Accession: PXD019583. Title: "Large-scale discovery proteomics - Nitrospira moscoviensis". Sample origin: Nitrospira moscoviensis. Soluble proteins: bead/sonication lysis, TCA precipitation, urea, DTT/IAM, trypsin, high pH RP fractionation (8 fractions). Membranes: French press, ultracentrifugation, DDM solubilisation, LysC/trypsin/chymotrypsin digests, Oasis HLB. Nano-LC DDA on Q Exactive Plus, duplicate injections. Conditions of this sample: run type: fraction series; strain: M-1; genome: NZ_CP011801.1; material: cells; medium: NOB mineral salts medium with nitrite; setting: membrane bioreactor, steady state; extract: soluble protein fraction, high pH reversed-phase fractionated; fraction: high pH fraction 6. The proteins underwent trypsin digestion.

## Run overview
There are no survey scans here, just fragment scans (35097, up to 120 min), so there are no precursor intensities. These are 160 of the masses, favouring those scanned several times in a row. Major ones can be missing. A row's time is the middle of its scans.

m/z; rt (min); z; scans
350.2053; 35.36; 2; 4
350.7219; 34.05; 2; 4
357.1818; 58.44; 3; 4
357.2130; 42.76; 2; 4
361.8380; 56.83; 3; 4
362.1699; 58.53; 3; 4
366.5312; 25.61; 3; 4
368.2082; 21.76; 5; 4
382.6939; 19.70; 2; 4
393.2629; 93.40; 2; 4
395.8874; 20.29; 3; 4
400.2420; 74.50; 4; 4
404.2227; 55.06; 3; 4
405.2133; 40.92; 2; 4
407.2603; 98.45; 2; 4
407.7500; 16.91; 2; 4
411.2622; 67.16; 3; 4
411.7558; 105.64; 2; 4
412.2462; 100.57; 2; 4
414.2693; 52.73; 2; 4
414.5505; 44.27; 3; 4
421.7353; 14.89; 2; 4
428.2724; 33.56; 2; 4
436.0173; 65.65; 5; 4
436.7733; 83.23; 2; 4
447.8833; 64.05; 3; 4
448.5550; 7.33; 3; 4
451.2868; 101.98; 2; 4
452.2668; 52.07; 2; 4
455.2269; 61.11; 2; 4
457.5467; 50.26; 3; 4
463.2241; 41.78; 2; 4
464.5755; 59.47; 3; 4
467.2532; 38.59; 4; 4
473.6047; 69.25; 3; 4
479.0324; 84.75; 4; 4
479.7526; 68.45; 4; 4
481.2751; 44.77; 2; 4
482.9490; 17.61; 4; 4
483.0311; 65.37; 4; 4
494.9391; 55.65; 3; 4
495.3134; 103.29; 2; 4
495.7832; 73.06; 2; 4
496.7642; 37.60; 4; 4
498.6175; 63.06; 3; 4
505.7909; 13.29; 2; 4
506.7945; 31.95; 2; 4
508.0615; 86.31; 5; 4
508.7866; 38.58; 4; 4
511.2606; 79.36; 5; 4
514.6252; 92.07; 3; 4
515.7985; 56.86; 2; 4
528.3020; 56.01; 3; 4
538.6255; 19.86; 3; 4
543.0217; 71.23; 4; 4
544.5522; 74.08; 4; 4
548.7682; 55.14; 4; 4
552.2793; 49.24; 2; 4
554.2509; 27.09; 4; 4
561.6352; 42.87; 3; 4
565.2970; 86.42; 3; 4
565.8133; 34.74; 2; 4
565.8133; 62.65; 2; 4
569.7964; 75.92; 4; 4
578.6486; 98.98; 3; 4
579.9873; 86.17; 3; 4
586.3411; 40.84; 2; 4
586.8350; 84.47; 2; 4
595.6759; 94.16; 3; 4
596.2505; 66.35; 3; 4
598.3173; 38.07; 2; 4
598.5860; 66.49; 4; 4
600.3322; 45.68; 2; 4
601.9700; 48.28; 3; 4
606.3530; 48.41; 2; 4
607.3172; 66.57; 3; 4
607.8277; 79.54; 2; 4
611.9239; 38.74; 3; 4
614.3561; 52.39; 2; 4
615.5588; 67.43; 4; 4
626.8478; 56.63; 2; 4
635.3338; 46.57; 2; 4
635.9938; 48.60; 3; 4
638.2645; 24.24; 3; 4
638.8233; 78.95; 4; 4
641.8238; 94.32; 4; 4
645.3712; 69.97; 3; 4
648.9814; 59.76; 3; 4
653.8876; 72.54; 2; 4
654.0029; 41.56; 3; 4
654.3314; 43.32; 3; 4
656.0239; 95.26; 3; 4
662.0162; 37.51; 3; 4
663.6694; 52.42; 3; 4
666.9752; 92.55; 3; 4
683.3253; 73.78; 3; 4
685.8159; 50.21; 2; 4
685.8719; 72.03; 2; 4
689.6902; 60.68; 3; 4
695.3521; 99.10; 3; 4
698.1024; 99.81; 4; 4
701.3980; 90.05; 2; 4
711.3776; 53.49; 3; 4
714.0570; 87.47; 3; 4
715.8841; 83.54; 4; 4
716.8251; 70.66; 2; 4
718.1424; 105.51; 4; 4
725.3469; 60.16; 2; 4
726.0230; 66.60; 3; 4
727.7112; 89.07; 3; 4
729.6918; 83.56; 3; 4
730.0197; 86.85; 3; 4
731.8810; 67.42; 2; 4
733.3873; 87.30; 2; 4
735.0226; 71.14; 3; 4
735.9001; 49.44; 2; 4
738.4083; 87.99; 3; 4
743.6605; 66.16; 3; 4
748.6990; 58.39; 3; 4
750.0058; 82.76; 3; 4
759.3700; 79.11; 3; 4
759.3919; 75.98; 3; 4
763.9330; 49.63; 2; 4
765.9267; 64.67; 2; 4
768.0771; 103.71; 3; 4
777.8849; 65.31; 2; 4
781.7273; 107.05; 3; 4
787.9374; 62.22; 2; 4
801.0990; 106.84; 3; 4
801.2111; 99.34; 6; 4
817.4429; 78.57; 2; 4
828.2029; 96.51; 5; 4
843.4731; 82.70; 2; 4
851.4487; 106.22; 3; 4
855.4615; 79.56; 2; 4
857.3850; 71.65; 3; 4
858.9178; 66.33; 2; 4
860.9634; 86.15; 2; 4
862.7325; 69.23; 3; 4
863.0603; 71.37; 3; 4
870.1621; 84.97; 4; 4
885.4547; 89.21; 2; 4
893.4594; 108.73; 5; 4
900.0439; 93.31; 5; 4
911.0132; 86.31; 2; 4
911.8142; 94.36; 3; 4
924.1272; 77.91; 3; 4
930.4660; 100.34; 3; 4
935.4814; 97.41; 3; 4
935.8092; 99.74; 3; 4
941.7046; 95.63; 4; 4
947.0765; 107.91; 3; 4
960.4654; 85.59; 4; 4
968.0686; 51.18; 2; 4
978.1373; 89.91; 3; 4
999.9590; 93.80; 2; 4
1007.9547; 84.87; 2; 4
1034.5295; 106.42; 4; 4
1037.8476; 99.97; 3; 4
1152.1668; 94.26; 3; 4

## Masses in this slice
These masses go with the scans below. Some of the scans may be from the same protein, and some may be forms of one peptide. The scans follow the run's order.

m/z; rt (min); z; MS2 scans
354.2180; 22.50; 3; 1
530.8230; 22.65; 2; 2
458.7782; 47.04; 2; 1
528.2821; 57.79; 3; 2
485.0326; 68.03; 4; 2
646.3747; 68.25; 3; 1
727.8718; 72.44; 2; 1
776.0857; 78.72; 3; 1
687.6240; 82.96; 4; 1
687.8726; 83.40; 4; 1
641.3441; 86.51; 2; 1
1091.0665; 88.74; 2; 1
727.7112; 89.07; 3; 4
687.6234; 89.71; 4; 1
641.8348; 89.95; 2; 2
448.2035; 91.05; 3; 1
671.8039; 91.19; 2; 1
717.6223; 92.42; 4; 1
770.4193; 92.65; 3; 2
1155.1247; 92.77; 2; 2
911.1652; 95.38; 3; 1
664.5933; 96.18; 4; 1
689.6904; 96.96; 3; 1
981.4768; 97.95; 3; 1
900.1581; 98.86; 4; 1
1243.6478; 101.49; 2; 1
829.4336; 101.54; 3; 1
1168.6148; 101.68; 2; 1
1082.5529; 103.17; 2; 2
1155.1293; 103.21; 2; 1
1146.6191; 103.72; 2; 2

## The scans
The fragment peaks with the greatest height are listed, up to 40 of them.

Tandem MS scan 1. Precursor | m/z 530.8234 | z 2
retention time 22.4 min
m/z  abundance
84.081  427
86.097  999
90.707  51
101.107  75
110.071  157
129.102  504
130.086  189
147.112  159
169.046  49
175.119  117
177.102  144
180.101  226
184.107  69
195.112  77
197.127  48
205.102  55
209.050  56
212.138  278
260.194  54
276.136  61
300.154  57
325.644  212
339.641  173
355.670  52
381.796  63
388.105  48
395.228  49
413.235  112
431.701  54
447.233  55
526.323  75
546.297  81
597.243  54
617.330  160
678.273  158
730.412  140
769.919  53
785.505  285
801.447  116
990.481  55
Matched peaks: 147.112 (y_1 +K), 260.194 (y_2 +I), 785.505 (y_7), 276.136 (b_2 +M(+15.99)K), 617.330 (b_5 +LVE), 801.447 (b_7 +AI), 129.102 (y_1-H2O), 130.086 (y_1-NH3), 212.138 (b_2-CH4SO), 300.154 (int VEA), 413.235 (int LVEA), 84.081 (K-NH3 immonium), 86.097 (L/I immonium), 101.107 (K immonium)
Top hit: M(+15.99)KLVEAIIK [60%]

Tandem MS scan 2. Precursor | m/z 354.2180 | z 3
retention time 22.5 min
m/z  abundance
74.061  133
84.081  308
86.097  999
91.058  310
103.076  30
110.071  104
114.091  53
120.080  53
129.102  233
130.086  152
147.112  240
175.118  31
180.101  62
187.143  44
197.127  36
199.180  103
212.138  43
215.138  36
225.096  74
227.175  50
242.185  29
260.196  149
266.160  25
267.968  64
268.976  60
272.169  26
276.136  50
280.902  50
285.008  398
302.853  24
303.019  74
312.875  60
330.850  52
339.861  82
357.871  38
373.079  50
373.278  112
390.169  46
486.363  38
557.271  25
Matched peaks: 147.112 (y_1 +K), 74.061 (y_1^2), 260.196 (y_2 +L), 373.278 (y_3 +L), 187.143 (y_3^2), 486.363 (y_4 +I), 276.136 (b_2 +KM(+15.99)), 129.102 (y_1-H2O), 130.086 (y_1-NH3), 242.185 (y_2-H2O), 212.138 (b_2-CH4SO), 557.271 (b_5-H2O), 197.127 (int TI-H2O), 199.180 (int IL-CO), 215.138 (int TI), 227.175 (int IL), 84.081 (K-NH3 immonium), 86.097 (L/I immonium)
Top hit: KM(+15.99)PTTILLK [98%]

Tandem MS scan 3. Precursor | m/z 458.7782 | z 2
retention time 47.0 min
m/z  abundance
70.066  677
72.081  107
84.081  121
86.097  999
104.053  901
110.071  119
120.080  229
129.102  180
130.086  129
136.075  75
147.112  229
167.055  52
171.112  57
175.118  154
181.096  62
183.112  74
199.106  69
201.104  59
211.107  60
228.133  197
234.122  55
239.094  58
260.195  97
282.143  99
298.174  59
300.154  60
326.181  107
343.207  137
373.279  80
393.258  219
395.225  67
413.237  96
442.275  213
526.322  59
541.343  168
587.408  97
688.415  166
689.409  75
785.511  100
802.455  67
Compared with scan 2, this peptide measures about 144.09 Da lighter. Shared peaks include scan 2's y_1, y_2 and y_3.
Matched peaks: 147.112 (y_1 +K), 260.195 (y_2 +L), 373.279 (y_3 +L), 587.408 (y_5 +TI), 785.511 (y_7 +PT), 393.258 (y_7^2), 129.102 (y_1-H2O), 130.086 (y_1-NH3), 201.104 (a_2), 171.112 (int PT-CO), 181.096 (int PT-H2O), 199.106 (int PT), 282.143 (int PTT-H2O), 300.154 (int PTT), 413.237 (int PTTI), 526.322 (int PTTIL), 70.066 (P immonium), 84.081 (K-NH3 immonium), 86.097 (L/I immonium), 104.053 (M immonium)
Top hit: MPTTILLK [99%]
Another precursor seems to contribute: INFVVPAR, charge 2, m/z 458.27; its peaks: 175.118 (y_1), 228.133 (b_2), 343.207 (y_3), 442.275 (y_4), 541.343 (y_5), 688.415 (y_6), 802.455 (y_7)

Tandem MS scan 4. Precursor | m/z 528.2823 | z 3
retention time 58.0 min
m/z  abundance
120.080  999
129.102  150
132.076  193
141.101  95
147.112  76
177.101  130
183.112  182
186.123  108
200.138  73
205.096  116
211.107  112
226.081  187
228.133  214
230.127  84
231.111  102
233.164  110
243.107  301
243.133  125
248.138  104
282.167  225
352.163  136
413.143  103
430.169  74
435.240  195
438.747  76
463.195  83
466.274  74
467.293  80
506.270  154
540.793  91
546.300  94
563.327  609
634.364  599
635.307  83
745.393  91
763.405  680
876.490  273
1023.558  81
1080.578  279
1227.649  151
Matched peaks: 147.112 (y_1 +K), 466.274 (y_3 +YR), 563.327 (y_4 +P), 282.167 (y_4^2), 634.364 (y_5 +A), 763.405 (y_6 +E), 876.490 (y_7 +I), 438.747 (y_7^2), 1023.558 (y_8 +F), 1080.578 (y_9 +G), 540.793 (y_9^2), 1227.649 (y_10 +F), 228.133 (b_2 +IN), 129.102 (y_1-H2O), 546.300 (y_4-NH3), 745.393 (y_6-H2O), 211.107 (b_2-NH3), 200.138 (a_2), 177.101 (int FG-CO), 205.096 (int FG), 243.107 (int NQ), 243.133 (int IE), 352.163 (int FGF), 120.080 (F immonium)
Top hit: INQFGFIEAPYRK [99%]

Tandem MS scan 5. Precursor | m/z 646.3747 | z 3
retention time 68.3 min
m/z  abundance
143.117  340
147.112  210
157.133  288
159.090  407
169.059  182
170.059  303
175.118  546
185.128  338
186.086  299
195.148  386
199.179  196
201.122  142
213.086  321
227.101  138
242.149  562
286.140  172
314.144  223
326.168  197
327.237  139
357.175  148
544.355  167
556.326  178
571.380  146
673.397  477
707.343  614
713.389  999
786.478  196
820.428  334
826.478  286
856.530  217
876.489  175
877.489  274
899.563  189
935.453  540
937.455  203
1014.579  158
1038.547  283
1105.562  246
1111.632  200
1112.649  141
Matched peaks: 175.118 (y_1 +R), 544.355 (y_4 +IQK), 673.397 (y_5 +E), 786.478 (y_6 +I), 899.563 (y_7 +L), 1014.579 (y_8 +D), 1111.632 (y_9 +P), 556.326 (y_9^2), 713.389 (b_6), 826.478 (b_7 +I), 1038.547 (b_9 +PD), 326.168 (int DIP)
Top hit: IRTNIDIPDLIEIQKR [99%]

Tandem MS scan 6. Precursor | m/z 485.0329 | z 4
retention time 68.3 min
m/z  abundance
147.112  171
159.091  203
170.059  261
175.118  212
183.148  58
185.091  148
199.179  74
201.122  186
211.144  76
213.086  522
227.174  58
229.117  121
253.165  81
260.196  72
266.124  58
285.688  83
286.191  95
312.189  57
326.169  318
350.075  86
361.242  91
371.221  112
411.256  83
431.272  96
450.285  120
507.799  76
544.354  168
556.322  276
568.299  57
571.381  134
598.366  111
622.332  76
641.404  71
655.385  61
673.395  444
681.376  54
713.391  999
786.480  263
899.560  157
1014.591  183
Same neutral mass as scan 5, at another charge and at about the same time. The peaks in common include scan 5's b_6, y_1, y_4, y_5, y_6, y_7, y_8 and y_9^2.
Matched peaks: 175.118 (y_1 +R), 431.272 (y_3 +QK), 544.354 (y_4 +I), 673.395 (y_5 +E), 786.480 (y_6 +I), 899.560 (y_7 +L), 450.285 (y_7^2), 1014.591 (y_8 +D), 507.799 (y_8^2), 556.322 (y_9^2 +P), 371.221 (y_9^3), 598.366 (b_5), 713.391 (b_6 +D), 655.385 (y_5-H2O), 253.165 (b_2-NH3), 183.148 (int IP-CO), 185.091 (int PD-CO), 199.179 (int LI-CO), 201.122 (int ID-CO), 211.144 (int IP), 213.086 (int PD), 227.174 (int LI), 229.117 (int ID), 326.169 (int DIP), 568.299 (int PDLIE), 681.376 (int PDLIEI)
Top hit: IRTNIDIPDLIEIQKR [99%]

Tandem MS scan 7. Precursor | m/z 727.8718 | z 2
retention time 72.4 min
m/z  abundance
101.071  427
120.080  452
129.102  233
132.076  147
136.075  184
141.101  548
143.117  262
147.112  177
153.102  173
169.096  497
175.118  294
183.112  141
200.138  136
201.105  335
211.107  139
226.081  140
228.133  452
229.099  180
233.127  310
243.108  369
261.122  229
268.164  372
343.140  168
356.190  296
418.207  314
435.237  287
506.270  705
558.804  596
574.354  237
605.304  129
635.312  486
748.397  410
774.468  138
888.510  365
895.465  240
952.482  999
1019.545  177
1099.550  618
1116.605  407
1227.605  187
Relative to scan 4, this peptide measures about 128.10 Da lighter. Shared peaks include scan 4's b_2. Shifted by that mass: scan 4's y_4 to 435.237 (y_3 here), y_5 to 506.270 (y_4 here), y_6 to 635.312 (y_5 here), y_7 to 748.397 (y_6 here), y_8 to 895.465 (y_7 here).
Matched peaks: 175.118 (y_1 +R), 435.237 (y_3 +PY), 506.270 (y_4 +A), 635.312 (y_5 +E), 748.397 (y_6 +I), 895.465 (y_7 +F), 952.482 (y_8 +G), 1099.550 (y_9 +F), 1227.605 (y_10 +Q), 228.133 (b_2 +IN), 356.190 (b_3 +Q), 418.207 (y_3-NH3), 605.304 (y_10-H2O^2), 211.107 (b_2-NH3), 200.138 (a_2), 141.101 (int AP-CO), 169.096 (int AP), 233.127 (int PY-CO), 243.108 (int NQ), 261.122 (int PY), 101.071 (Q immonium), 120.080 (F immonium), 136.075 (Y immonium)
Top hit: INQFGFIEAPYR [99%]
Another precursor seems to contribute: GLPAPMNTVLTAAAK, charge 2, m/z 727.90; its peaks: 147.112 (y_1), 268.164 (b_3), 574.354 (y_6), 774.468 (y_8), 888.510 (y_9), 1019.545 (y_10), 1116.605 (y_11)

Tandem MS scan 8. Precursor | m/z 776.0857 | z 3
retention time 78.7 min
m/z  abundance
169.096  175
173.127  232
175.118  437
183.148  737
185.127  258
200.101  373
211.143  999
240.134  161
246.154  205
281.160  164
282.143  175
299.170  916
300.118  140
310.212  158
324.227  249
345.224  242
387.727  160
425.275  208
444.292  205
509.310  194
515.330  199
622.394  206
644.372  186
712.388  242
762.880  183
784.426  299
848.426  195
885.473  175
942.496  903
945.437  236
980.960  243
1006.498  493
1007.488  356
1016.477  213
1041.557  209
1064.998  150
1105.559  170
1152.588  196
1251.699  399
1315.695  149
Matched peaks: 175.118 (y_1 +R), 246.154 (y_2 +A), 345.224 (y_3 +V), 444.292 (y_4 +V), 515.330 (y_5 +A), 644.372 (y_6 +E), 848.426 (y_8 +GM(+15.99)), 1006.498 (y_10 +GT), 1105.559 (y_11 +V), 1315.695 (y_13 +PL), 200.101 (b_2 +QA), 299.170 (b_3 +V), 509.310 (b_5 +PL), 622.394 (b_6 +I), 784.426 (y_8-CH4SO), 885.473 (y_9-CH4SO), 942.496 (y_10-CH4SO), 1251.699 (y_13-CH4SO), 281.160 (b_3-H2O), 282.143 (b_3-NH3), 310.212 (int VPL), 324.227 (int PLI), 425.275 (int PLIT)
Top hit: QAVPLITSEAPLVGTGM(+15.99)EAVVAR picked at isotope +1 [99%]

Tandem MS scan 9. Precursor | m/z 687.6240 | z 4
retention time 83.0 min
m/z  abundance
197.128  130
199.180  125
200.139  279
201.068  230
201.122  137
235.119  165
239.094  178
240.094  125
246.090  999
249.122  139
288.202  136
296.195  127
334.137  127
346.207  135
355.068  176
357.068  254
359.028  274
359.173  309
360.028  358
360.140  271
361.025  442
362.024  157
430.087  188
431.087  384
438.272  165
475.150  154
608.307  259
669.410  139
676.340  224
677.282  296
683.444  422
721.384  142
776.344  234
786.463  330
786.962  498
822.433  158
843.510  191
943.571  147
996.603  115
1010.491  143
Matched peaks: 683.444 (y_7), 996.603 (y_10 +NAK), 669.410 (y_13^2 +DLI), 786.463 (y_15^2 +PH), 246.090 (b_2 +MN), 359.173 (b_3 +L), 296.195 (int PVV), 438.272 (int PVVAA), 786.962 (y_15^2 iso1)
Top hit: MNLLDM(+15.99)ETVLPHDLINAKPVVAAVK [90%]

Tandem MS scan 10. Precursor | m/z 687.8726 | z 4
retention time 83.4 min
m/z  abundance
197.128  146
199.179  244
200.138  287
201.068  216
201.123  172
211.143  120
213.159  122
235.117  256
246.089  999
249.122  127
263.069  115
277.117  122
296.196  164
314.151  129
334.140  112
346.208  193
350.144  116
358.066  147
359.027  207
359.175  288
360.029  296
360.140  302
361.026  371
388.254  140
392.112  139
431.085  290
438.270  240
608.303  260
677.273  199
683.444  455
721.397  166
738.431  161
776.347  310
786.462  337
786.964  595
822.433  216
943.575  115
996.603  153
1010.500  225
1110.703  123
Matched peaks: 388.254 (y_4), 683.444 (y_7 +PVV), 996.603 (y_10 +NAK), 786.462 (y_15^2), 246.089 (b_2 +MN), 359.175 (b_3 +L), 296.196 (int PVV), 350.144 (int PHD), 392.112 (int DM(+15.99)E), 438.270 (int PVVAA), 786.964 (y_15^2 iso1)
Top hit: MNLLDM(+15.99)ETVLPHDLINAKPVVAAVK picked at isotope +1 [60%]; MNLLDM(+15.99)ETVLPHDLIN(+0.98)AKPVVAAVK [20%]
Deamidation and a 13C precursor both add about 1 Da.

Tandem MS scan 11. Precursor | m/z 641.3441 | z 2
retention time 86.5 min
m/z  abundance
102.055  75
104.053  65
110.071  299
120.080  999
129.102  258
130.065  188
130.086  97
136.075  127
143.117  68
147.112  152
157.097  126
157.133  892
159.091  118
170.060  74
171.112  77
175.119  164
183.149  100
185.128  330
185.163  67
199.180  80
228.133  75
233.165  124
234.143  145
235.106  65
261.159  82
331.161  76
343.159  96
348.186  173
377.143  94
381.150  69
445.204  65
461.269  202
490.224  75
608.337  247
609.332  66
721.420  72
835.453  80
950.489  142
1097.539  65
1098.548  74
Matched peaks: 147.112 (y_1 +K), 234.143 (y_2 +S), 348.186 (y_3 +N), 461.269 (y_4 +L), 608.337 (y_5 +F), 721.420 (y_6 +L), 950.489 (y_8 +DN), 185.128 (b_2 +AL), 129.102 (y_1-H2O), 130.086 (y_1-NH3), 331.161 (y_3-NH3), 157.133 (a_2), 228.133 (int NL), 233.165 (int LF-CO), 261.159 (int LF), 343.159 (int DNL), 377.143 (int FDN), 490.224 (int LFDN), 120.080 (F immonium)
Top hit: ALFDNLFLNSK [99%]

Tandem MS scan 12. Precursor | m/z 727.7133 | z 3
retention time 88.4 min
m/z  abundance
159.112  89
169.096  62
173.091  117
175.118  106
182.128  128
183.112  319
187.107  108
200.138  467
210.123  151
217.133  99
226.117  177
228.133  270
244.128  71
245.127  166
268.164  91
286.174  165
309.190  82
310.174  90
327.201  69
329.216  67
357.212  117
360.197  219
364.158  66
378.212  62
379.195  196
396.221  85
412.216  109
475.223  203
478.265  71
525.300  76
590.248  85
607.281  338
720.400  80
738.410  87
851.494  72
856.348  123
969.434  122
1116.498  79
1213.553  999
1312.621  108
Matched peaks: 175.118 (y_1 +R), 360.197 (y_3 +AN), 475.223 (y_4 +D), 590.248 (y_5 +D), 364.158 (y_6^2 +H), 856.348 (y_7 +E), 969.434 (y_8 +L), 1116.498 (y_9 +F), 1213.553 (y_10 +P), 607.281 (y_10^2), 1312.621 (y_11 +V), 228.133 (b_2 +QV), 327.201 (b_3 +V), 210.123 (b_2-H2O), 309.190 (b_3-H2O), 310.174 (b_3-NH3), 396.221 (b_4-H2O), 738.410 (b_8-H2O), 851.494 (b_9-H2O), 200.138 (a_2), 159.112 (int VS-CO), 169.096 (int VS-H2O), 173.091 (int AT), 187.107 (int VS), 217.133 (int PF-CO), 226.117 (int ATA-H2O), 244.128 (int ATA), 245.127 (int PF), 268.164 (int VVS-H2O), 286.174 (int VVS), 357.212 (int VSVA)
Top hit: QVVSVATALVPFLEHDDANR [99%]

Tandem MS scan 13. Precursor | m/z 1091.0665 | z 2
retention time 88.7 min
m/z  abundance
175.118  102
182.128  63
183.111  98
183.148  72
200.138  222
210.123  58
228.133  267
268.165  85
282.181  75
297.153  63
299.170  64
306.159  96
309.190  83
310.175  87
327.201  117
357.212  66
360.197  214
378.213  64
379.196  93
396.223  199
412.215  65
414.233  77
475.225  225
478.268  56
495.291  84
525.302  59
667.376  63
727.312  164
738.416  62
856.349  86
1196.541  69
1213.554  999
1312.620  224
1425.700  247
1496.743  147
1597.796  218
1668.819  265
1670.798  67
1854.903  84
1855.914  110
Same neutral mass as scan 12, in a different charge state and at about the same time. Shared peaks include that scan's b_2, b_3, y_1, y_3, y_4, y_7, y_10 and y_11.
Matched peaks: 175.118 (y_1 +R), 360.197 (y_3 +AN), 475.225 (y_4 +D), 727.312 (y_6 +HD), 856.349 (y_7 +E), 1213.554 (y_10 +PFL), 1312.620 (y_11 +V), 1425.700 (y_12 +L), 1496.743 (y_13 +A), 1597.796 (y_14 +T), 1668.819 (y_15 +A), 1854.903 (y_17 +SV), 228.133 (b_2 +QV), 327.201 (b_3 +V), 414.233 (b_4 +S), 210.123 (b_2-H2O), 309.190 (b_3-H2O), 310.175 (b_3-NH3), 396.223 (b_4-H2O), 495.291 (b_5-H2O), 667.376 (b_7-H2O), 738.416 (b_8-H2O), 200.138 (a_2), 357.212 (int VSVA), 1855.914 (y_17 iso1)
Top hit: QVVSVATALVPFLEHDDANR [99%]

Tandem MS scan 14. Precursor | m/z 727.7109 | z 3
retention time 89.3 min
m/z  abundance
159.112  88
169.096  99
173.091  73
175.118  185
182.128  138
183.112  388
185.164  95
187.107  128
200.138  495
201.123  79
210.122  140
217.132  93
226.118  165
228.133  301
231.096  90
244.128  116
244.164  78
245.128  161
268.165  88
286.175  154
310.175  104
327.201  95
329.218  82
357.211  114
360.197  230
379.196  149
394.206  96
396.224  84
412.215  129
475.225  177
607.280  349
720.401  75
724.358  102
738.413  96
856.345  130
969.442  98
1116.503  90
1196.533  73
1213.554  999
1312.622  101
The same precursor as scan 12. Shared peaks include that scan's y_3, y_4, y_7, y_8, y_9, y_10, y_10^2 and y_11.
Matched peaks: 175.118 (y_1 +R), 360.197 (y_3 +AN), 475.225 (y_4 +D), 856.345 (y_7 +EHD), 969.442 (y_8 +L), 1116.503 (y_9 +F), 1213.554 (y_10 +P), 607.280 (y_10^2), 1312.622 (y_11 +V), 228.133 (b_2 +QV), 327.201 (b_3 +V), 1196.533 (y_10-NH3), 210.122 (b_2-H2O), 310.175 (b_3-NH3), 396.224 (b_4-H2O), 738.413 (b_8-H2O), 200.138 (a_2), 159.112 (int VS-CO), 169.096 (int VS-H2O), 173.091 (int AT), 187.107 (int VS), 217.132 (int PF-CO), 226.118 (int ATA-H2O), 244.128 (int ATA), 245.128 (int PF), 268.165 (int VVS-H2O), 286.175 (int VVS), 357.211 (int VSVA)
Top hit: QVVSVATALVPFLEHDDANR [99%]

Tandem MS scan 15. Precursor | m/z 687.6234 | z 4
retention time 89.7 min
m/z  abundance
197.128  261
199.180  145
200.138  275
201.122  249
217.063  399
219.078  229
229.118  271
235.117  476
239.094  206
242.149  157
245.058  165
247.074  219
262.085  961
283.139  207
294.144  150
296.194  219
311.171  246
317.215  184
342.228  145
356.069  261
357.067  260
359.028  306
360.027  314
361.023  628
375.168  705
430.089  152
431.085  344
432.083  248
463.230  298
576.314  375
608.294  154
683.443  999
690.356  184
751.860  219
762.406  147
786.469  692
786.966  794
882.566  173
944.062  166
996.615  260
Same precursor as scan 9, but 7 min later. A modification may sit on another residue here, which would move the fragments between the two sites. The peaks in common include scan 9's y_7, y_10 and y_15^2.
Matched peaks: 317.215 (y_3 +AVK), 683.443 (y_7), 342.228 (y_7^2), 882.566 (y_9 +AK), 996.615 (y_10 +N), 786.469 (y_15^2), 262.085 (b_2 +M(+15.99)N), 375.168 (b_3 +L), 245.058 (b_2-NH3), 311.171 (b_3-CH4SO), 242.149 (int VAA), 296.194 (int PVV), 463.230 (int LPHD), 576.314 (int PHDLI), 690.356 (int PHDLIN), 786.966 (y_15^2 iso1)
Top hit: M(+15.99)NLLDMETVLPHDLINAKPVVAAVK [90%]

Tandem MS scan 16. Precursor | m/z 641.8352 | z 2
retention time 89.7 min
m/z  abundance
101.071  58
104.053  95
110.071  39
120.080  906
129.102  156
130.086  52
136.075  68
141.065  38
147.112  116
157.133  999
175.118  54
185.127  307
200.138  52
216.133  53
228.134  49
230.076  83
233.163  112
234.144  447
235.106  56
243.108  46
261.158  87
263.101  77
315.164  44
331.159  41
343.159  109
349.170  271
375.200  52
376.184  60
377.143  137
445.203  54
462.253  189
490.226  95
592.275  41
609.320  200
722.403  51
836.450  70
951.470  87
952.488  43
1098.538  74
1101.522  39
Compared with scan 11, the neutral mass is about 0.98 Da heavier. Shared peaks include scan 11's b_2, y_1 and y_2. Shifted by that mass: scan 11's y_3 to 349.170, y_4 to 462.253, y_5 to 609.320, y_6 to 722.403, y_8 to 951.470.
Matched peaks: 147.112 (y_1 +K), 234.144 (y_2 +S), 349.170 (y_3 +N(+0.98)), 462.253 (y_4 +L), 609.320 (y_5 +F), 722.403 (y_6 +L), 836.450 (y_7 +N), 951.470 (y_8 +D), 1098.538 (y_9 +F), 185.127 (b_2 +AL), 129.102 (y_1-H2O), 130.086 (y_1-NH3), 216.133 (y_2-H2O), 331.159 (y_3-H2O), 157.133 (a_2), 200.138 (int NL-CO), 228.134 (int NL), 230.076 (int DN), 233.163 (int LF-CO), 235.106 (int FD-CO), 261.158 (int LF), 263.101 (int FD), 343.159 (int DNL), 375.200 (int NLF), 376.184 (int LFD), 377.143 (int FDN), 490.226 (int LFDN), 120.080 (F immonium)
Top hit: ALFDNLFLN(+0.98)SK [99%]

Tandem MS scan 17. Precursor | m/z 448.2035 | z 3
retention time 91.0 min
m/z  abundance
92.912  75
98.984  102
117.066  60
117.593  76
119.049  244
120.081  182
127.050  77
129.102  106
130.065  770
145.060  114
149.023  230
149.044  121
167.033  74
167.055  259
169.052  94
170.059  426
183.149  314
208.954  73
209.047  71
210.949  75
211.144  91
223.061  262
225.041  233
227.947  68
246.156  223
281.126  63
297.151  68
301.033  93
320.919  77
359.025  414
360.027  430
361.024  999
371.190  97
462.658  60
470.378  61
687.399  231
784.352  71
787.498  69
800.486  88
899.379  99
Matched peaks: 246.156 (y_2 +AR), 784.352 (y_6), 899.379 (y_7 +D), 145.060 (b_2 +GS), 127.050 (b_2-H2O), 117.066 (a_2), 120.081 (F immonium)
Top hit: GSWLDFEFDAR [90%]

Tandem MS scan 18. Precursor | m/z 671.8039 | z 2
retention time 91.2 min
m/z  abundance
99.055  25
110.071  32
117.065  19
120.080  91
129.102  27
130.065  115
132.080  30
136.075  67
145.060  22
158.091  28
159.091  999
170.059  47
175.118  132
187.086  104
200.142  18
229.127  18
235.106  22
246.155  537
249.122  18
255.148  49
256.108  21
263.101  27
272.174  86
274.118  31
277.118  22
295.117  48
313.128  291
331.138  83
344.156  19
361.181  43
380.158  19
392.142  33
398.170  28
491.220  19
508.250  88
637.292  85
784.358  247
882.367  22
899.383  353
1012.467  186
The same neutral mass as scan 17, at another charge and at about the same time. The peaks in common include scan 17's b_2, y_2, y_6 and y_7.
Matched peaks: 175.118 (y_1 +R), 246.155 (y_2 +A), 361.181 (y_3 +D), 508.250 (y_4 +F), 637.292 (y_5 +E), 784.358 (y_6 +F), 899.383 (y_7 +D), 1012.467 (y_8 +L), 145.060 (b_2 +GS), 331.138 (b_3 +W), 158.091 (y_1-NH3), 229.127 (y_2-NH3), 344.156 (y_3-NH3), 491.220 (y_4-NH3), 313.128 (b_3-H2O), 117.065 (a_2), 235.106 (int DF-CO), 249.122 (int FE-CO), 256.108 (int SW-H2O), 263.101 (int DF), 274.118 (int SW), 277.118 (int FE), 392.142 (int DFE), 120.080 (F immonium), 159.091 (W immonium)
Top hit: GSWLDFEFDAR [99%]

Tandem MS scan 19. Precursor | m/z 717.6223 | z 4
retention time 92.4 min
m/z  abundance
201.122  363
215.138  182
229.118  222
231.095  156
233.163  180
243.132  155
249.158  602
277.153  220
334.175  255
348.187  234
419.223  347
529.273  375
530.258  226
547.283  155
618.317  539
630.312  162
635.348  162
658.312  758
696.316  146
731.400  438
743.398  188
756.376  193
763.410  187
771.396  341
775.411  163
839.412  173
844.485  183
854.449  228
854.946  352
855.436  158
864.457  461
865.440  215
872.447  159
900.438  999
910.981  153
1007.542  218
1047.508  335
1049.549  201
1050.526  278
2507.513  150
Matched peaks: 348.187 (y_3 +NSK), 419.223 (y_4 +A), 547.283 (y_5 +Q), 618.317 (y_6 +A), 731.400 (y_7 +I), 844.485 (y_8 +I), 1007.542 (y_9 +Y), 775.411 (y_14^2), 854.449 (y_16^2 +SA), 910.981 (y_17^2 +L), 529.273 (b_5), 658.312 (b_6 +E), 771.396 (b_7 +I), 900.438 (b_8 +E), 1047.508 (b_9 +F), 530.258 (y_5-NH3), 743.398 (a_7), 872.447 (a_8), 201.122 (int VT), 215.138 (int EI-CO), 243.132 (int EI), 249.158 (int YI-CO), 277.153 (int YI), 854.946 (y_16^2 iso1)
Top hit: GRVTDEIEFLSAIEGDKYIIAQANSK [99%]

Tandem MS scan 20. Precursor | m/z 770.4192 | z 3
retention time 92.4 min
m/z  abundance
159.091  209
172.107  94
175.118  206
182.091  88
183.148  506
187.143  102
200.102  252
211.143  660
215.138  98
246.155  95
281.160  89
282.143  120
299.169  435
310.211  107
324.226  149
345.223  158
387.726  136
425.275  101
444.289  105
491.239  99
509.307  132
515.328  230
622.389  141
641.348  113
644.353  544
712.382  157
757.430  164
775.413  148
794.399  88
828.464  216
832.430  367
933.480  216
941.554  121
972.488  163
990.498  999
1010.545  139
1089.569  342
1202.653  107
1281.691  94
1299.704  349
Matched peaks: 175.118 (y_1 +R), 246.155 (y_2 +A), 345.223 (y_3 +V), 444.289 (y_4 +V), 515.328 (y_5 +A), 775.413 (y_7 +ME), 832.430 (y_8 +G), 933.480 (y_9 +T), 990.498 (y_10 +G), 1089.569 (y_11 +V), 1202.653 (y_12 +L), 1299.704 (y_13 +P), 200.102 (b_2 +QA), 299.169 (b_3 +V), 509.307 (b_5 +PL), 622.389 (b_6 +I), 1010.545 (b_10), 972.488 (y_10-H2O), 1281.691 (y_13-H2O), 641.348 (y_13-H2O^2), 182.091 (b_2-H2O), 281.160 (b_3-H2O), 282.143 (b_3-NH3), 172.107 (a_2), 183.148 (int PL-CO), 187.143 (int IT-CO), 211.143 (int PL), 215.138 (int IT), 310.211 (int VPL), 324.226 (int PLI), 425.275 (int PLIT)
Top hit: QAVPLITSEAPLVGTGMEAVVAR [99%]

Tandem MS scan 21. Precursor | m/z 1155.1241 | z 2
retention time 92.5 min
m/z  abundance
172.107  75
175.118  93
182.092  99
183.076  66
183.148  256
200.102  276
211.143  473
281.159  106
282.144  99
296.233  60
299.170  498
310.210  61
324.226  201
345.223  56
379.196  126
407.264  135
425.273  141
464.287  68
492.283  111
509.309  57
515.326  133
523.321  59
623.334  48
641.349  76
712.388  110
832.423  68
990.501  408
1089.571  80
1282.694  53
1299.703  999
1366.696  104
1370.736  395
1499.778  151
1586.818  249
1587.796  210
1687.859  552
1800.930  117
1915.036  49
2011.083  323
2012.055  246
The same neutral mass as scan 20, at another charge and at about the same time. Recurring here: scan 20's b_5, y_1, y_3, y_5, y_8, y_10, y_11 and y_13.
Matched peaks: 175.118 (y_1 +R), 345.223 (y_3 +VA), 515.326 (y_5 +AV), 832.423 (y_8 +GME), 990.501 (y_10 +GT), 1089.571 (y_11 +V), 1299.703 (y_13 +PL), 1370.736 (y_14 +A), 1499.778 (y_15 +E), 1586.818 (y_16 +S), 1687.859 (y_17 +T), 1800.930 (y_18 +I), 2011.083 (y_20 +PL), 200.102 (b_2 +QA), 299.170 (b_3 +V), 509.309 (b_5 +PL), 641.349 (y_13-H2O^2), 182.092 (b_2-H2O), 183.076 (b_2-NH3), 281.159 (b_3-H2O), 282.144 (b_3-NH3), 379.196 (b_4-NH3), 492.283 (b_5-NH3), 172.107 (a_2), 183.148 (int PL-CO), 211.143 (int PL), 310.210 (int VPL), 324.226 (int PLI), 425.273 (int PLIT)
Top hit: QAVPLITSEAPLVGTGMEAVVAR [99%]

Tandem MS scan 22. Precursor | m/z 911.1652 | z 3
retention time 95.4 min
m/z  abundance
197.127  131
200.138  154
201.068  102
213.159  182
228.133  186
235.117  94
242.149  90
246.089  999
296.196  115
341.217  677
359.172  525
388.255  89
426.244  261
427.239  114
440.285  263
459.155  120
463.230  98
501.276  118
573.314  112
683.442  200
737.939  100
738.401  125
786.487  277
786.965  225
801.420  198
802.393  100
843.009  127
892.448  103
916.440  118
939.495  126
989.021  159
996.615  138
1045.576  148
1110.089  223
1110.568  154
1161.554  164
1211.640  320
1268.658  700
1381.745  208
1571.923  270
Compared with scan 15, the neutral mass is about 15.99 Da lighter. The peaks in common include that scan's y_7 and y_10. Moved by the same mass: scan 15's b_2 to 246.089, b_3 to 359.172.
Matched peaks: 388.255 (y_4), 683.442 (y_7 +PVV), 996.615 (y_10 +NAK), 737.939 (y_14^2), 1571.923 (y_15 +P), 843.009 (y_16^2 +L), 246.089 (b_2 +MN), 359.172 (b_3 +L), 242.149 (int VAA), 296.196 (int PVV), 341.217 (int NLL), 463.230 (int LPHD)
Top hit: MNLLDMETVLPHDLINAKPVVAAVK [90%]

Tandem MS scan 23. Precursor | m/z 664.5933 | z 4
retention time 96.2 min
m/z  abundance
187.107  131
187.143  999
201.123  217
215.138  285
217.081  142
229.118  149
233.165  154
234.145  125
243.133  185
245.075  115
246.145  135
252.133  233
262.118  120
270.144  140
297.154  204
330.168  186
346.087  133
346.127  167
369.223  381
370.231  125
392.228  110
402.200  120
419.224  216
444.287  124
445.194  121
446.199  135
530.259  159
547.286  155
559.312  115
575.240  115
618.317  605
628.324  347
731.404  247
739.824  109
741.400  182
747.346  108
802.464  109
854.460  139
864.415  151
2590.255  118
Matched peaks: 234.145 (y_2 +SK), 419.224 (y_4 +AN), 547.286 (y_5 +Q), 618.317 (y_6 +A), 731.404 (y_7 +I), 854.460 (y_16^2), 201.123 (b_2 +VT), 445.194 (b_4 +DE), 402.200 (y_4-NH3), 530.259 (y_5-NH3), 559.312 (y_10-H2O^2)
Top hit: VTDEIEFLSAIEGDKYIIAQANSK picked at isotope +1 [90%]

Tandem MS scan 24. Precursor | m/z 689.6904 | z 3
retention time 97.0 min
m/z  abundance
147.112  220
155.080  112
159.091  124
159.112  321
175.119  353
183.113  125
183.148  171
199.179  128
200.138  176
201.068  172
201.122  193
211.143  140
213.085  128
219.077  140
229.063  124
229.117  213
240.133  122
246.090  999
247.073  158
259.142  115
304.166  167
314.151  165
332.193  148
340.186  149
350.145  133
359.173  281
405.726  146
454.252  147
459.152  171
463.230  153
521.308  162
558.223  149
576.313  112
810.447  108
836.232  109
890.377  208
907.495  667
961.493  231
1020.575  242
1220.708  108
Against scan 22, this peptide measures about 664.42 Da lighter. Shared peaks include scan 22's b_2 and b_3. Moved by the same mass, divided by the ion's charge: scan 22's y_10 to 332.193 (y_3 here), y_14^2 to 405.726 (y_7^2 here), y_15 to 907.495 (y_8 here).
Matched peaks: 147.112 (y_1 +K), 332.193 (y_3 +NA), 810.447 (y_7), 405.726 (y_7^2), 907.495 (y_8 +P), 454.252 (y_8^2), 1020.575 (y_9 +L), 1220.708 (y_11 +TV), 246.090 (b_2 +MN), 359.173 (b_3 +L), 200.138 (y_2-H2O), 201.122 (y_2-NH3), 229.063 (b_2-NH3), 183.148 (int LP-CO), 211.143 (int LP), 219.077 (int DM-CO), 229.117 (int LD), 247.073 (int DM), 350.145 (int PHD), 463.230 (int LPHD), 576.313 (int PHDLI)
Top hit: MNLLDMETVLPHDLINAK [90%]

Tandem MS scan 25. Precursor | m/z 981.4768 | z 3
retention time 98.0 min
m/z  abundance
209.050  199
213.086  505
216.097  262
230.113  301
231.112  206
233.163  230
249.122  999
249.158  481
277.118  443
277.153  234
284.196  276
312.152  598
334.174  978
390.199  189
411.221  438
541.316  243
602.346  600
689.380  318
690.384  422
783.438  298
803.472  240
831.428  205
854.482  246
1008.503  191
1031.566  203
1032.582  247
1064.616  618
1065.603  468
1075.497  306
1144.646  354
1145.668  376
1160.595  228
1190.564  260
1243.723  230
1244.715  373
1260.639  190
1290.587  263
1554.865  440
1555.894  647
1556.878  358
Matched peaks: 541.316 (y_4), 783.438 (y_6 +EI), 854.482 (y_7 +A), 1064.616 (y_9 +PL), 1008.503 (y_17^2), 277.118 (b_2 +EF), 249.122 (a_2), 411.221 (int PLAE)
Top hit: EFFSSSQLSQFMDQTNPLAEITHKR picked at isotope +1 [90%]

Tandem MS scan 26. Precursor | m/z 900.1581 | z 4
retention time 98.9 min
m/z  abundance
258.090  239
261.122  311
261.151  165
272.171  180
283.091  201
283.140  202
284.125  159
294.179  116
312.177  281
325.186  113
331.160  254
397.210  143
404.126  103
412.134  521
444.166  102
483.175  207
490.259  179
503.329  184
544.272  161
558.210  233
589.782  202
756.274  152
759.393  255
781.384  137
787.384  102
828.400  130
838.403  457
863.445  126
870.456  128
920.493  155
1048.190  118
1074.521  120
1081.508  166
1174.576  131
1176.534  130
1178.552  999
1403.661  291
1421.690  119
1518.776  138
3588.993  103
Matched peaks: nothing assigned
Top hit: not identified

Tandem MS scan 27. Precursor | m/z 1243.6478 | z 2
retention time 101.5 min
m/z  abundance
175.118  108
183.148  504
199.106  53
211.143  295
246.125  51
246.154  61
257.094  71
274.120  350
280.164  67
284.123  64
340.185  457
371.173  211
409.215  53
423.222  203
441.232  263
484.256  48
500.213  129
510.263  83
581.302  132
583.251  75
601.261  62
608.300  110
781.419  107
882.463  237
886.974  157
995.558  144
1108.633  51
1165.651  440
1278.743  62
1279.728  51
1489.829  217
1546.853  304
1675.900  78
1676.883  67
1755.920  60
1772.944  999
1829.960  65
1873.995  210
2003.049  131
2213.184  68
Matched peaks: 175.118 (y_1 +R), 246.154 (y_2 +A), 409.215 (y_3 +Y), 510.263 (y_4 +T), 581.302 (y_5 +A), 781.419 (y_7 +SL), 882.463 (y_8 +T), 995.558 (y_9 +I), 1108.633 (y_10 +L), 1165.651 (y_11 +G), 1278.743 (y_12 +I), 1489.829 (y_14 +PN), 1546.853 (y_15 +G), 1675.900 (y_16 +E), 1772.944 (y_17 +P), 886.974 (y_17^2), 1873.995 (y_18 +T), 2003.049 (y_19 +E), 2213.184 (y_21 +PI), 274.120 (b_2 +IC(+57.02)), 371.173 (b_3 +P), 484.256 (b_4 +I), 1755.920 (y_17-NH3), 246.125 (a_2), 183.148 (int PI-CO), 199.106 (int TP), 211.143 (int PI), 284.123 (int PEG), 340.185 (int PIE), 441.232 (int PIET), 500.213 (int C(+57.02)PIE), 608.300 (int PEGPNI)
Top hit: IC(+57.02)PIETPEGPNIGLITSLATYAR [99%]

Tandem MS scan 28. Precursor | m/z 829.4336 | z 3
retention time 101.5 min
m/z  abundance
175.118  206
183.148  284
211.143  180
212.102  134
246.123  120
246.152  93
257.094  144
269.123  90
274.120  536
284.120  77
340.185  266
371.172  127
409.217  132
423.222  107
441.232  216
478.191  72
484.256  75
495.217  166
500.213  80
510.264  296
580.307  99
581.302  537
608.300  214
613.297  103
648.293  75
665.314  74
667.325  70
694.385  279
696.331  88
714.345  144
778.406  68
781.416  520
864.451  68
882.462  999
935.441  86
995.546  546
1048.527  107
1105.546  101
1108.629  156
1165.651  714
Same neutral mass as scan 27, in a different charge state and at about the same time. Shared peaks include that scan's y_3, y_4, y_5, y_7, y_8, y_9, y_10 and y_11.
Matched peaks: 175.118 (y_1 +R), 246.152 (y_2 +A), 409.217 (y_3 +Y), 510.264 (y_4 +T), 581.302 (y_5 +A), 694.385 (y_6 +L), 781.416 (y_7 +S), 882.462 (y_8 +T), 995.546 (y_9 +I), 1108.629 (y_10 +L), 1165.651 (y_11 +G), 274.120 (b_2 +IC(+57.02)), 371.172 (b_3 +P), 484.256 (b_4 +I), 613.297 (b_5 +E), 714.345 (b_6 +T), 864.451 (y_8-H2O), 696.331 (b_6-H2O), 246.123 (a_2), 183.148 (int PI-CO), 211.143 (int PI), 212.102 (int PN), 269.123 (int GPN), 284.120 (int PEG), 340.185 (int PIE), 441.232 (int PIET), 495.217 (int PEGPN), 500.213 (int C(+57.02)PIE), 608.300 (int PEGPNI), 667.325 (int PIETPE)
Top hit: IC(+57.02)PIETPEGPNIGLITSLATYAR [99%]

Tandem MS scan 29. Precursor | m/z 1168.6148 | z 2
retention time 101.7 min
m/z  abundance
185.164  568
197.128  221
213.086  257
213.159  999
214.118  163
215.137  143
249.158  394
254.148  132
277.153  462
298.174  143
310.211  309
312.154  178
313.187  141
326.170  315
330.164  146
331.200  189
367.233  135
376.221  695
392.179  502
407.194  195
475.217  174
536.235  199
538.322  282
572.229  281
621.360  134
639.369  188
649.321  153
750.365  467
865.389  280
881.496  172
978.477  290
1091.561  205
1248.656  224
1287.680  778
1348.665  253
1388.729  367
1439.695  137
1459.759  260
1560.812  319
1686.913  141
Matched peaks: 407.194 (y_3 +MEK), 536.235 (y_4 +E), 649.321 (y_5 +L), 750.365 (y_6 +T), 865.389 (y_7 +D), 978.477 (y_8 +L), 1091.561 (y_9 +I), 1287.680 (y_11 +PV), 1388.729 (y_12 +T), 1459.759 (y_13 +A), 1560.812 (y_14 +T), 213.159 (b_2 +VI), 376.221 (b_3 +Y), 185.164 (a_2), 197.128 (int PV), 215.137 (int TL), 249.158 (int IY-CO), 277.153 (int IY), 298.174 (int TPV), 310.211 (int PVI), 312.154 (int LDT-H2O), 330.164 (int LDT), 392.179 (int YLD), 475.217 (int TLEM), 538.322 (int PVILD), 639.369 (int PVILDT)
Top hit: VIYLDTATATPVILDTLEMEK [99%]

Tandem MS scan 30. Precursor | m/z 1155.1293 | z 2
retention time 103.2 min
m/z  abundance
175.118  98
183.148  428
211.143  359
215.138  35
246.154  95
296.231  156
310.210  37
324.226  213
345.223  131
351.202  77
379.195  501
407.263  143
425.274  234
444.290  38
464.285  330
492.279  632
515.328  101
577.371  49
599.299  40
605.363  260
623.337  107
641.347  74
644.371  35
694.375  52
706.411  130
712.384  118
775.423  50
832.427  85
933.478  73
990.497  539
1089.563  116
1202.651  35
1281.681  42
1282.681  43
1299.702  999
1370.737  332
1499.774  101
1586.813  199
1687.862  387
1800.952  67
The same neutral mass as scan 20, at another charge, but 11 min later. Shared peaks include that scan's y_4, y_5, y_8, y_9, y_10, y_11, y_12 and y_13.
Matched peaks: 175.118 (y_1 +R), 246.154 (y_2 +A), 345.223 (y_3 +V), 444.290 (y_4 +V), 515.328 (y_5 +A), 644.371 (y_6 +E), 832.427 (y_8 +GM), 933.478 (y_9 +T), 990.497 (y_10 +G), 1089.563 (y_11 +V), 1202.651 (y_12 +L), 1299.702 (y_13 +P), 1370.737 (y_14 +A), 1499.774 (y_15 +E), 1586.813 (y_16 +S), 1687.862 (y_17 +T), 1800.952 (y_18 +I), 1281.681 (y_13-H2O), 1282.681 (y_13-NH3), 641.347 (y_13-H2O^2), 379.195 (b_4-NH3), 492.279 (b_5-NH3), 605.363 (b_6-NH3), 706.411 (b_7-NH3), 183.148 (int PL-CO), 211.143 (int PL), 215.138 (int IT), 310.210 (int VPL), 324.226 (int PLI), 425.274 (int PLIT)
Top hit: QAVPLITSEAPLVGTGMEAVVAR [99%]

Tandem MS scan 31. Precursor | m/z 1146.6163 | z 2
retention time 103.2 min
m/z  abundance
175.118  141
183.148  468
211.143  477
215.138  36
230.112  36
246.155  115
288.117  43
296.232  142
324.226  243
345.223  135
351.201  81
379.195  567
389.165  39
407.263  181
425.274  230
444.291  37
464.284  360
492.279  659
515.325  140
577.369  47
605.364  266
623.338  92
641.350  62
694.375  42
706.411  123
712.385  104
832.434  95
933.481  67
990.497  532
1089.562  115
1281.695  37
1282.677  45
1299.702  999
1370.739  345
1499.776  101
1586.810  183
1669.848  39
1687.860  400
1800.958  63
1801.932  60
Against scan 21, the neutral mass is about 17.02 Da lighter. Shared peaks include that scan's y_10, y_11, y_13, y_14, y_15, y_16, y_17 and y_18.
Matched peaks: 175.118 (y_1 +R), 246.155 (y_2 +A), 345.223 (y_3 +V), 444.291 (y_4 +V), 515.325 (y_5 +A), 832.434 (y_8 +GME), 933.481 (y_9 +T), 990.497 (y_10 +G), 1089.562 (y_11 +V), 1299.702 (y_13 +PL), 1370.739 (y_14 +A), 1499.776 (y_15 +E), 1586.810 (y_16 +S), 1687.860 (y_17 +T), 1800.958 (y_18 +I), 379.195 (b_4), 492.279 (b_5 +L), 605.364 (b_6 +I), 706.411 (b_7 +T), 1281.695 (y_13-H2O), 1282.677 (y_13-NH3), 641.350 (y_13-H2O^2), 1669.848 (y_17-H2O), 351.201 (a_4), 464.284 (a_5), 577.369 (a_6), 183.148 (int PL-CO), 211.143 (int PL), 215.138 (int IT), 288.117 (int SEA), 324.226 (int PLI), 389.165 (int TSEA), 425.274 (int PLIT)
Top hit: (-17.03)-QAVPLITSEAPLVGTGMEAVVAR [99%]

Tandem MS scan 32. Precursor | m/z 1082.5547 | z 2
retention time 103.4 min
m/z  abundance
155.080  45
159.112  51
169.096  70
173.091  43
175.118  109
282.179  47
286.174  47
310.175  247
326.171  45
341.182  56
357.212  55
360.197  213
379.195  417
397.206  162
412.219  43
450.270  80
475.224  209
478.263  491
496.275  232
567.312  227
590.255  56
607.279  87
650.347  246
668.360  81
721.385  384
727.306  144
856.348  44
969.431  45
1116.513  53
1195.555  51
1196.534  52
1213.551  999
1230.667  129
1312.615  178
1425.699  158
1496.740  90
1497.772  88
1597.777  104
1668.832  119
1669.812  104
Relative to scan 14, this peptide measures about 17.02 Da lighter. Shared peaks include that scan's y_3, y_4, y_7, y_8, y_9, y_10, y_10^2 and y_11.
Matched peaks: 175.118 (y_1 +R), 360.197 (y_3 +AN), 475.224 (y_4 +D), 590.255 (y_5 +D), 727.306 (y_6 +H), 856.348 (y_7 +E), 969.431 (y_8 +L), 1116.513 (y_9 +F), 1213.551 (y_10 +P), 607.279 (y_10^2), 1312.615 (y_11 +V), 1425.699 (y_12 +L), 1496.740 (y_13 +A), 1597.777 (y_14 +T), 1668.832 (y_15 +A), 310.175 (b_3 +(-17.03)-QVV), 397.206 (b_4 +S), 496.275 (b_5 +V), 567.312 (b_6 +A), 668.360 (b_7 +T), 1195.555 (y_10-H2O), 1196.534 (y_10-NH3), 379.195 (b_4-H2O), 478.263 (b_5-H2O), 650.347 (b_7-H2O), 721.385 (b_8-H2O), 282.179 (a_3), 155.080 (int AT-H2O), 173.091 (int AT), 286.174 (int VVS), 357.212 (int VSVA)
Top hit: (-17.03)-QVVSVATALVPFLEHDDANR [99%]

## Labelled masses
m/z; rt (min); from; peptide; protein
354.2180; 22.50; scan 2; KM(+15.99)PTTILLK; rpoB
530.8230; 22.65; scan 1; M(+15.99)KLVEAIIK (uncertain); -
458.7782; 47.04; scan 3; MPTTILLK; rpoB
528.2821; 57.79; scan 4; INQFGFIEAPYRK; rpoB
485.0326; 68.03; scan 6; IRTNIDIPDLIEIQKR; rpoB
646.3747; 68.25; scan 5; IRTNIDIPDLIEIQKR; rpoB
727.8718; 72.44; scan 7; INQFGFIEAPYR; rpoB
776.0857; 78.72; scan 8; QAVPLITSEAPLVGTGM(+15.99)EAVVAR picked at isotope +1; rpoB
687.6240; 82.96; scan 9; MNLLDM(+15.99)ETVLPHDLINAKPVVAAVK; rpoB
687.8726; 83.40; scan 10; MNLLDM(+15.99)ETVLPHDLINAKPVVAAVK picked at isotope +1 (uncertain); rpoB, if the peptide is right
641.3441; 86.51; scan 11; ALFDNLFLNSK; rpoB
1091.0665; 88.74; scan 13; QVVSVATALVPFLEHDDANR; rpoB
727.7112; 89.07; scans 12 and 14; QVVSVATALVPFLEHDDANR; rpoB
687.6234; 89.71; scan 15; M(+15.99)NLLDMETVLPHDLINAKPVVAAVK; rpoB
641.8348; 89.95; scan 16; ALFDNLFLN(+0.98)SK; rpoB
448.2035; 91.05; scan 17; GSWLDFEFDAR; rpoB
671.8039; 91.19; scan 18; GSWLDFEFDAR; rpoB
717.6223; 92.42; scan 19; GRVTDEIEFLSAIEGDKYIIAQANSK; rpoB
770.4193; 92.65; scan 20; QAVPLITSEAPLVGTGMEAVVAR; rpoB
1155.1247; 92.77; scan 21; QAVPLITSEAPLVGTGMEAVVAR; rpoB
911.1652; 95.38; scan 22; MNLLDMETVLPHDLINAKPVVAAVK; rpoB
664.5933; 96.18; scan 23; VTDEIEFLSAIEGDKYIIAQANSK picked at isotope +1; rpoB
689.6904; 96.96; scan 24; MNLLDMETVLPHDLINAK; rpoB
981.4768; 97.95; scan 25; EFFSSSQLSQFMDQTNPLAEITHKR picked at isotope +1; rpoB
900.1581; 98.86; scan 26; unknown; -
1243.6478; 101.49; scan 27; IC(+57.02)PIETPEGPNIGLITSLATYAR; rpoB
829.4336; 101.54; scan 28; IC(+57.02)PIETPEGPNIGLITSLATYAR; rpoB
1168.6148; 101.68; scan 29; VIYLDTATATPVILDTLEMEK; rpoB
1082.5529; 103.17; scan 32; (-17.03)-QVVSVATALVPFLEHDDANR; rpoB
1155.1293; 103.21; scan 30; QAVPLITSEAPLVGTGMEAVVAR; rpoB
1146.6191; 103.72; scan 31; (-17.03)-QAVPLITSEAPLVGTGMEAVVAR; rpoB

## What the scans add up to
- Scans 2, 3, 4, 5, 6, 7, 8, 9, 11, 12, 13, 14, 15, 16, 17, 18, 19, 20, 21, 22, 23, 24, 25, 27, 28, 29, 30, 31 and 32: 16 peptides of DNA-directed RNA polymerase subunit beta (rpoB, A0A0K2GAJ6). These scans cover residues 18-33, 187-197, 209-217, 342-362, 390-400, 486-535, 565-600, 604-629, 666-685 and 695-717 of its 1318 residues. Scan 10 may belong here too.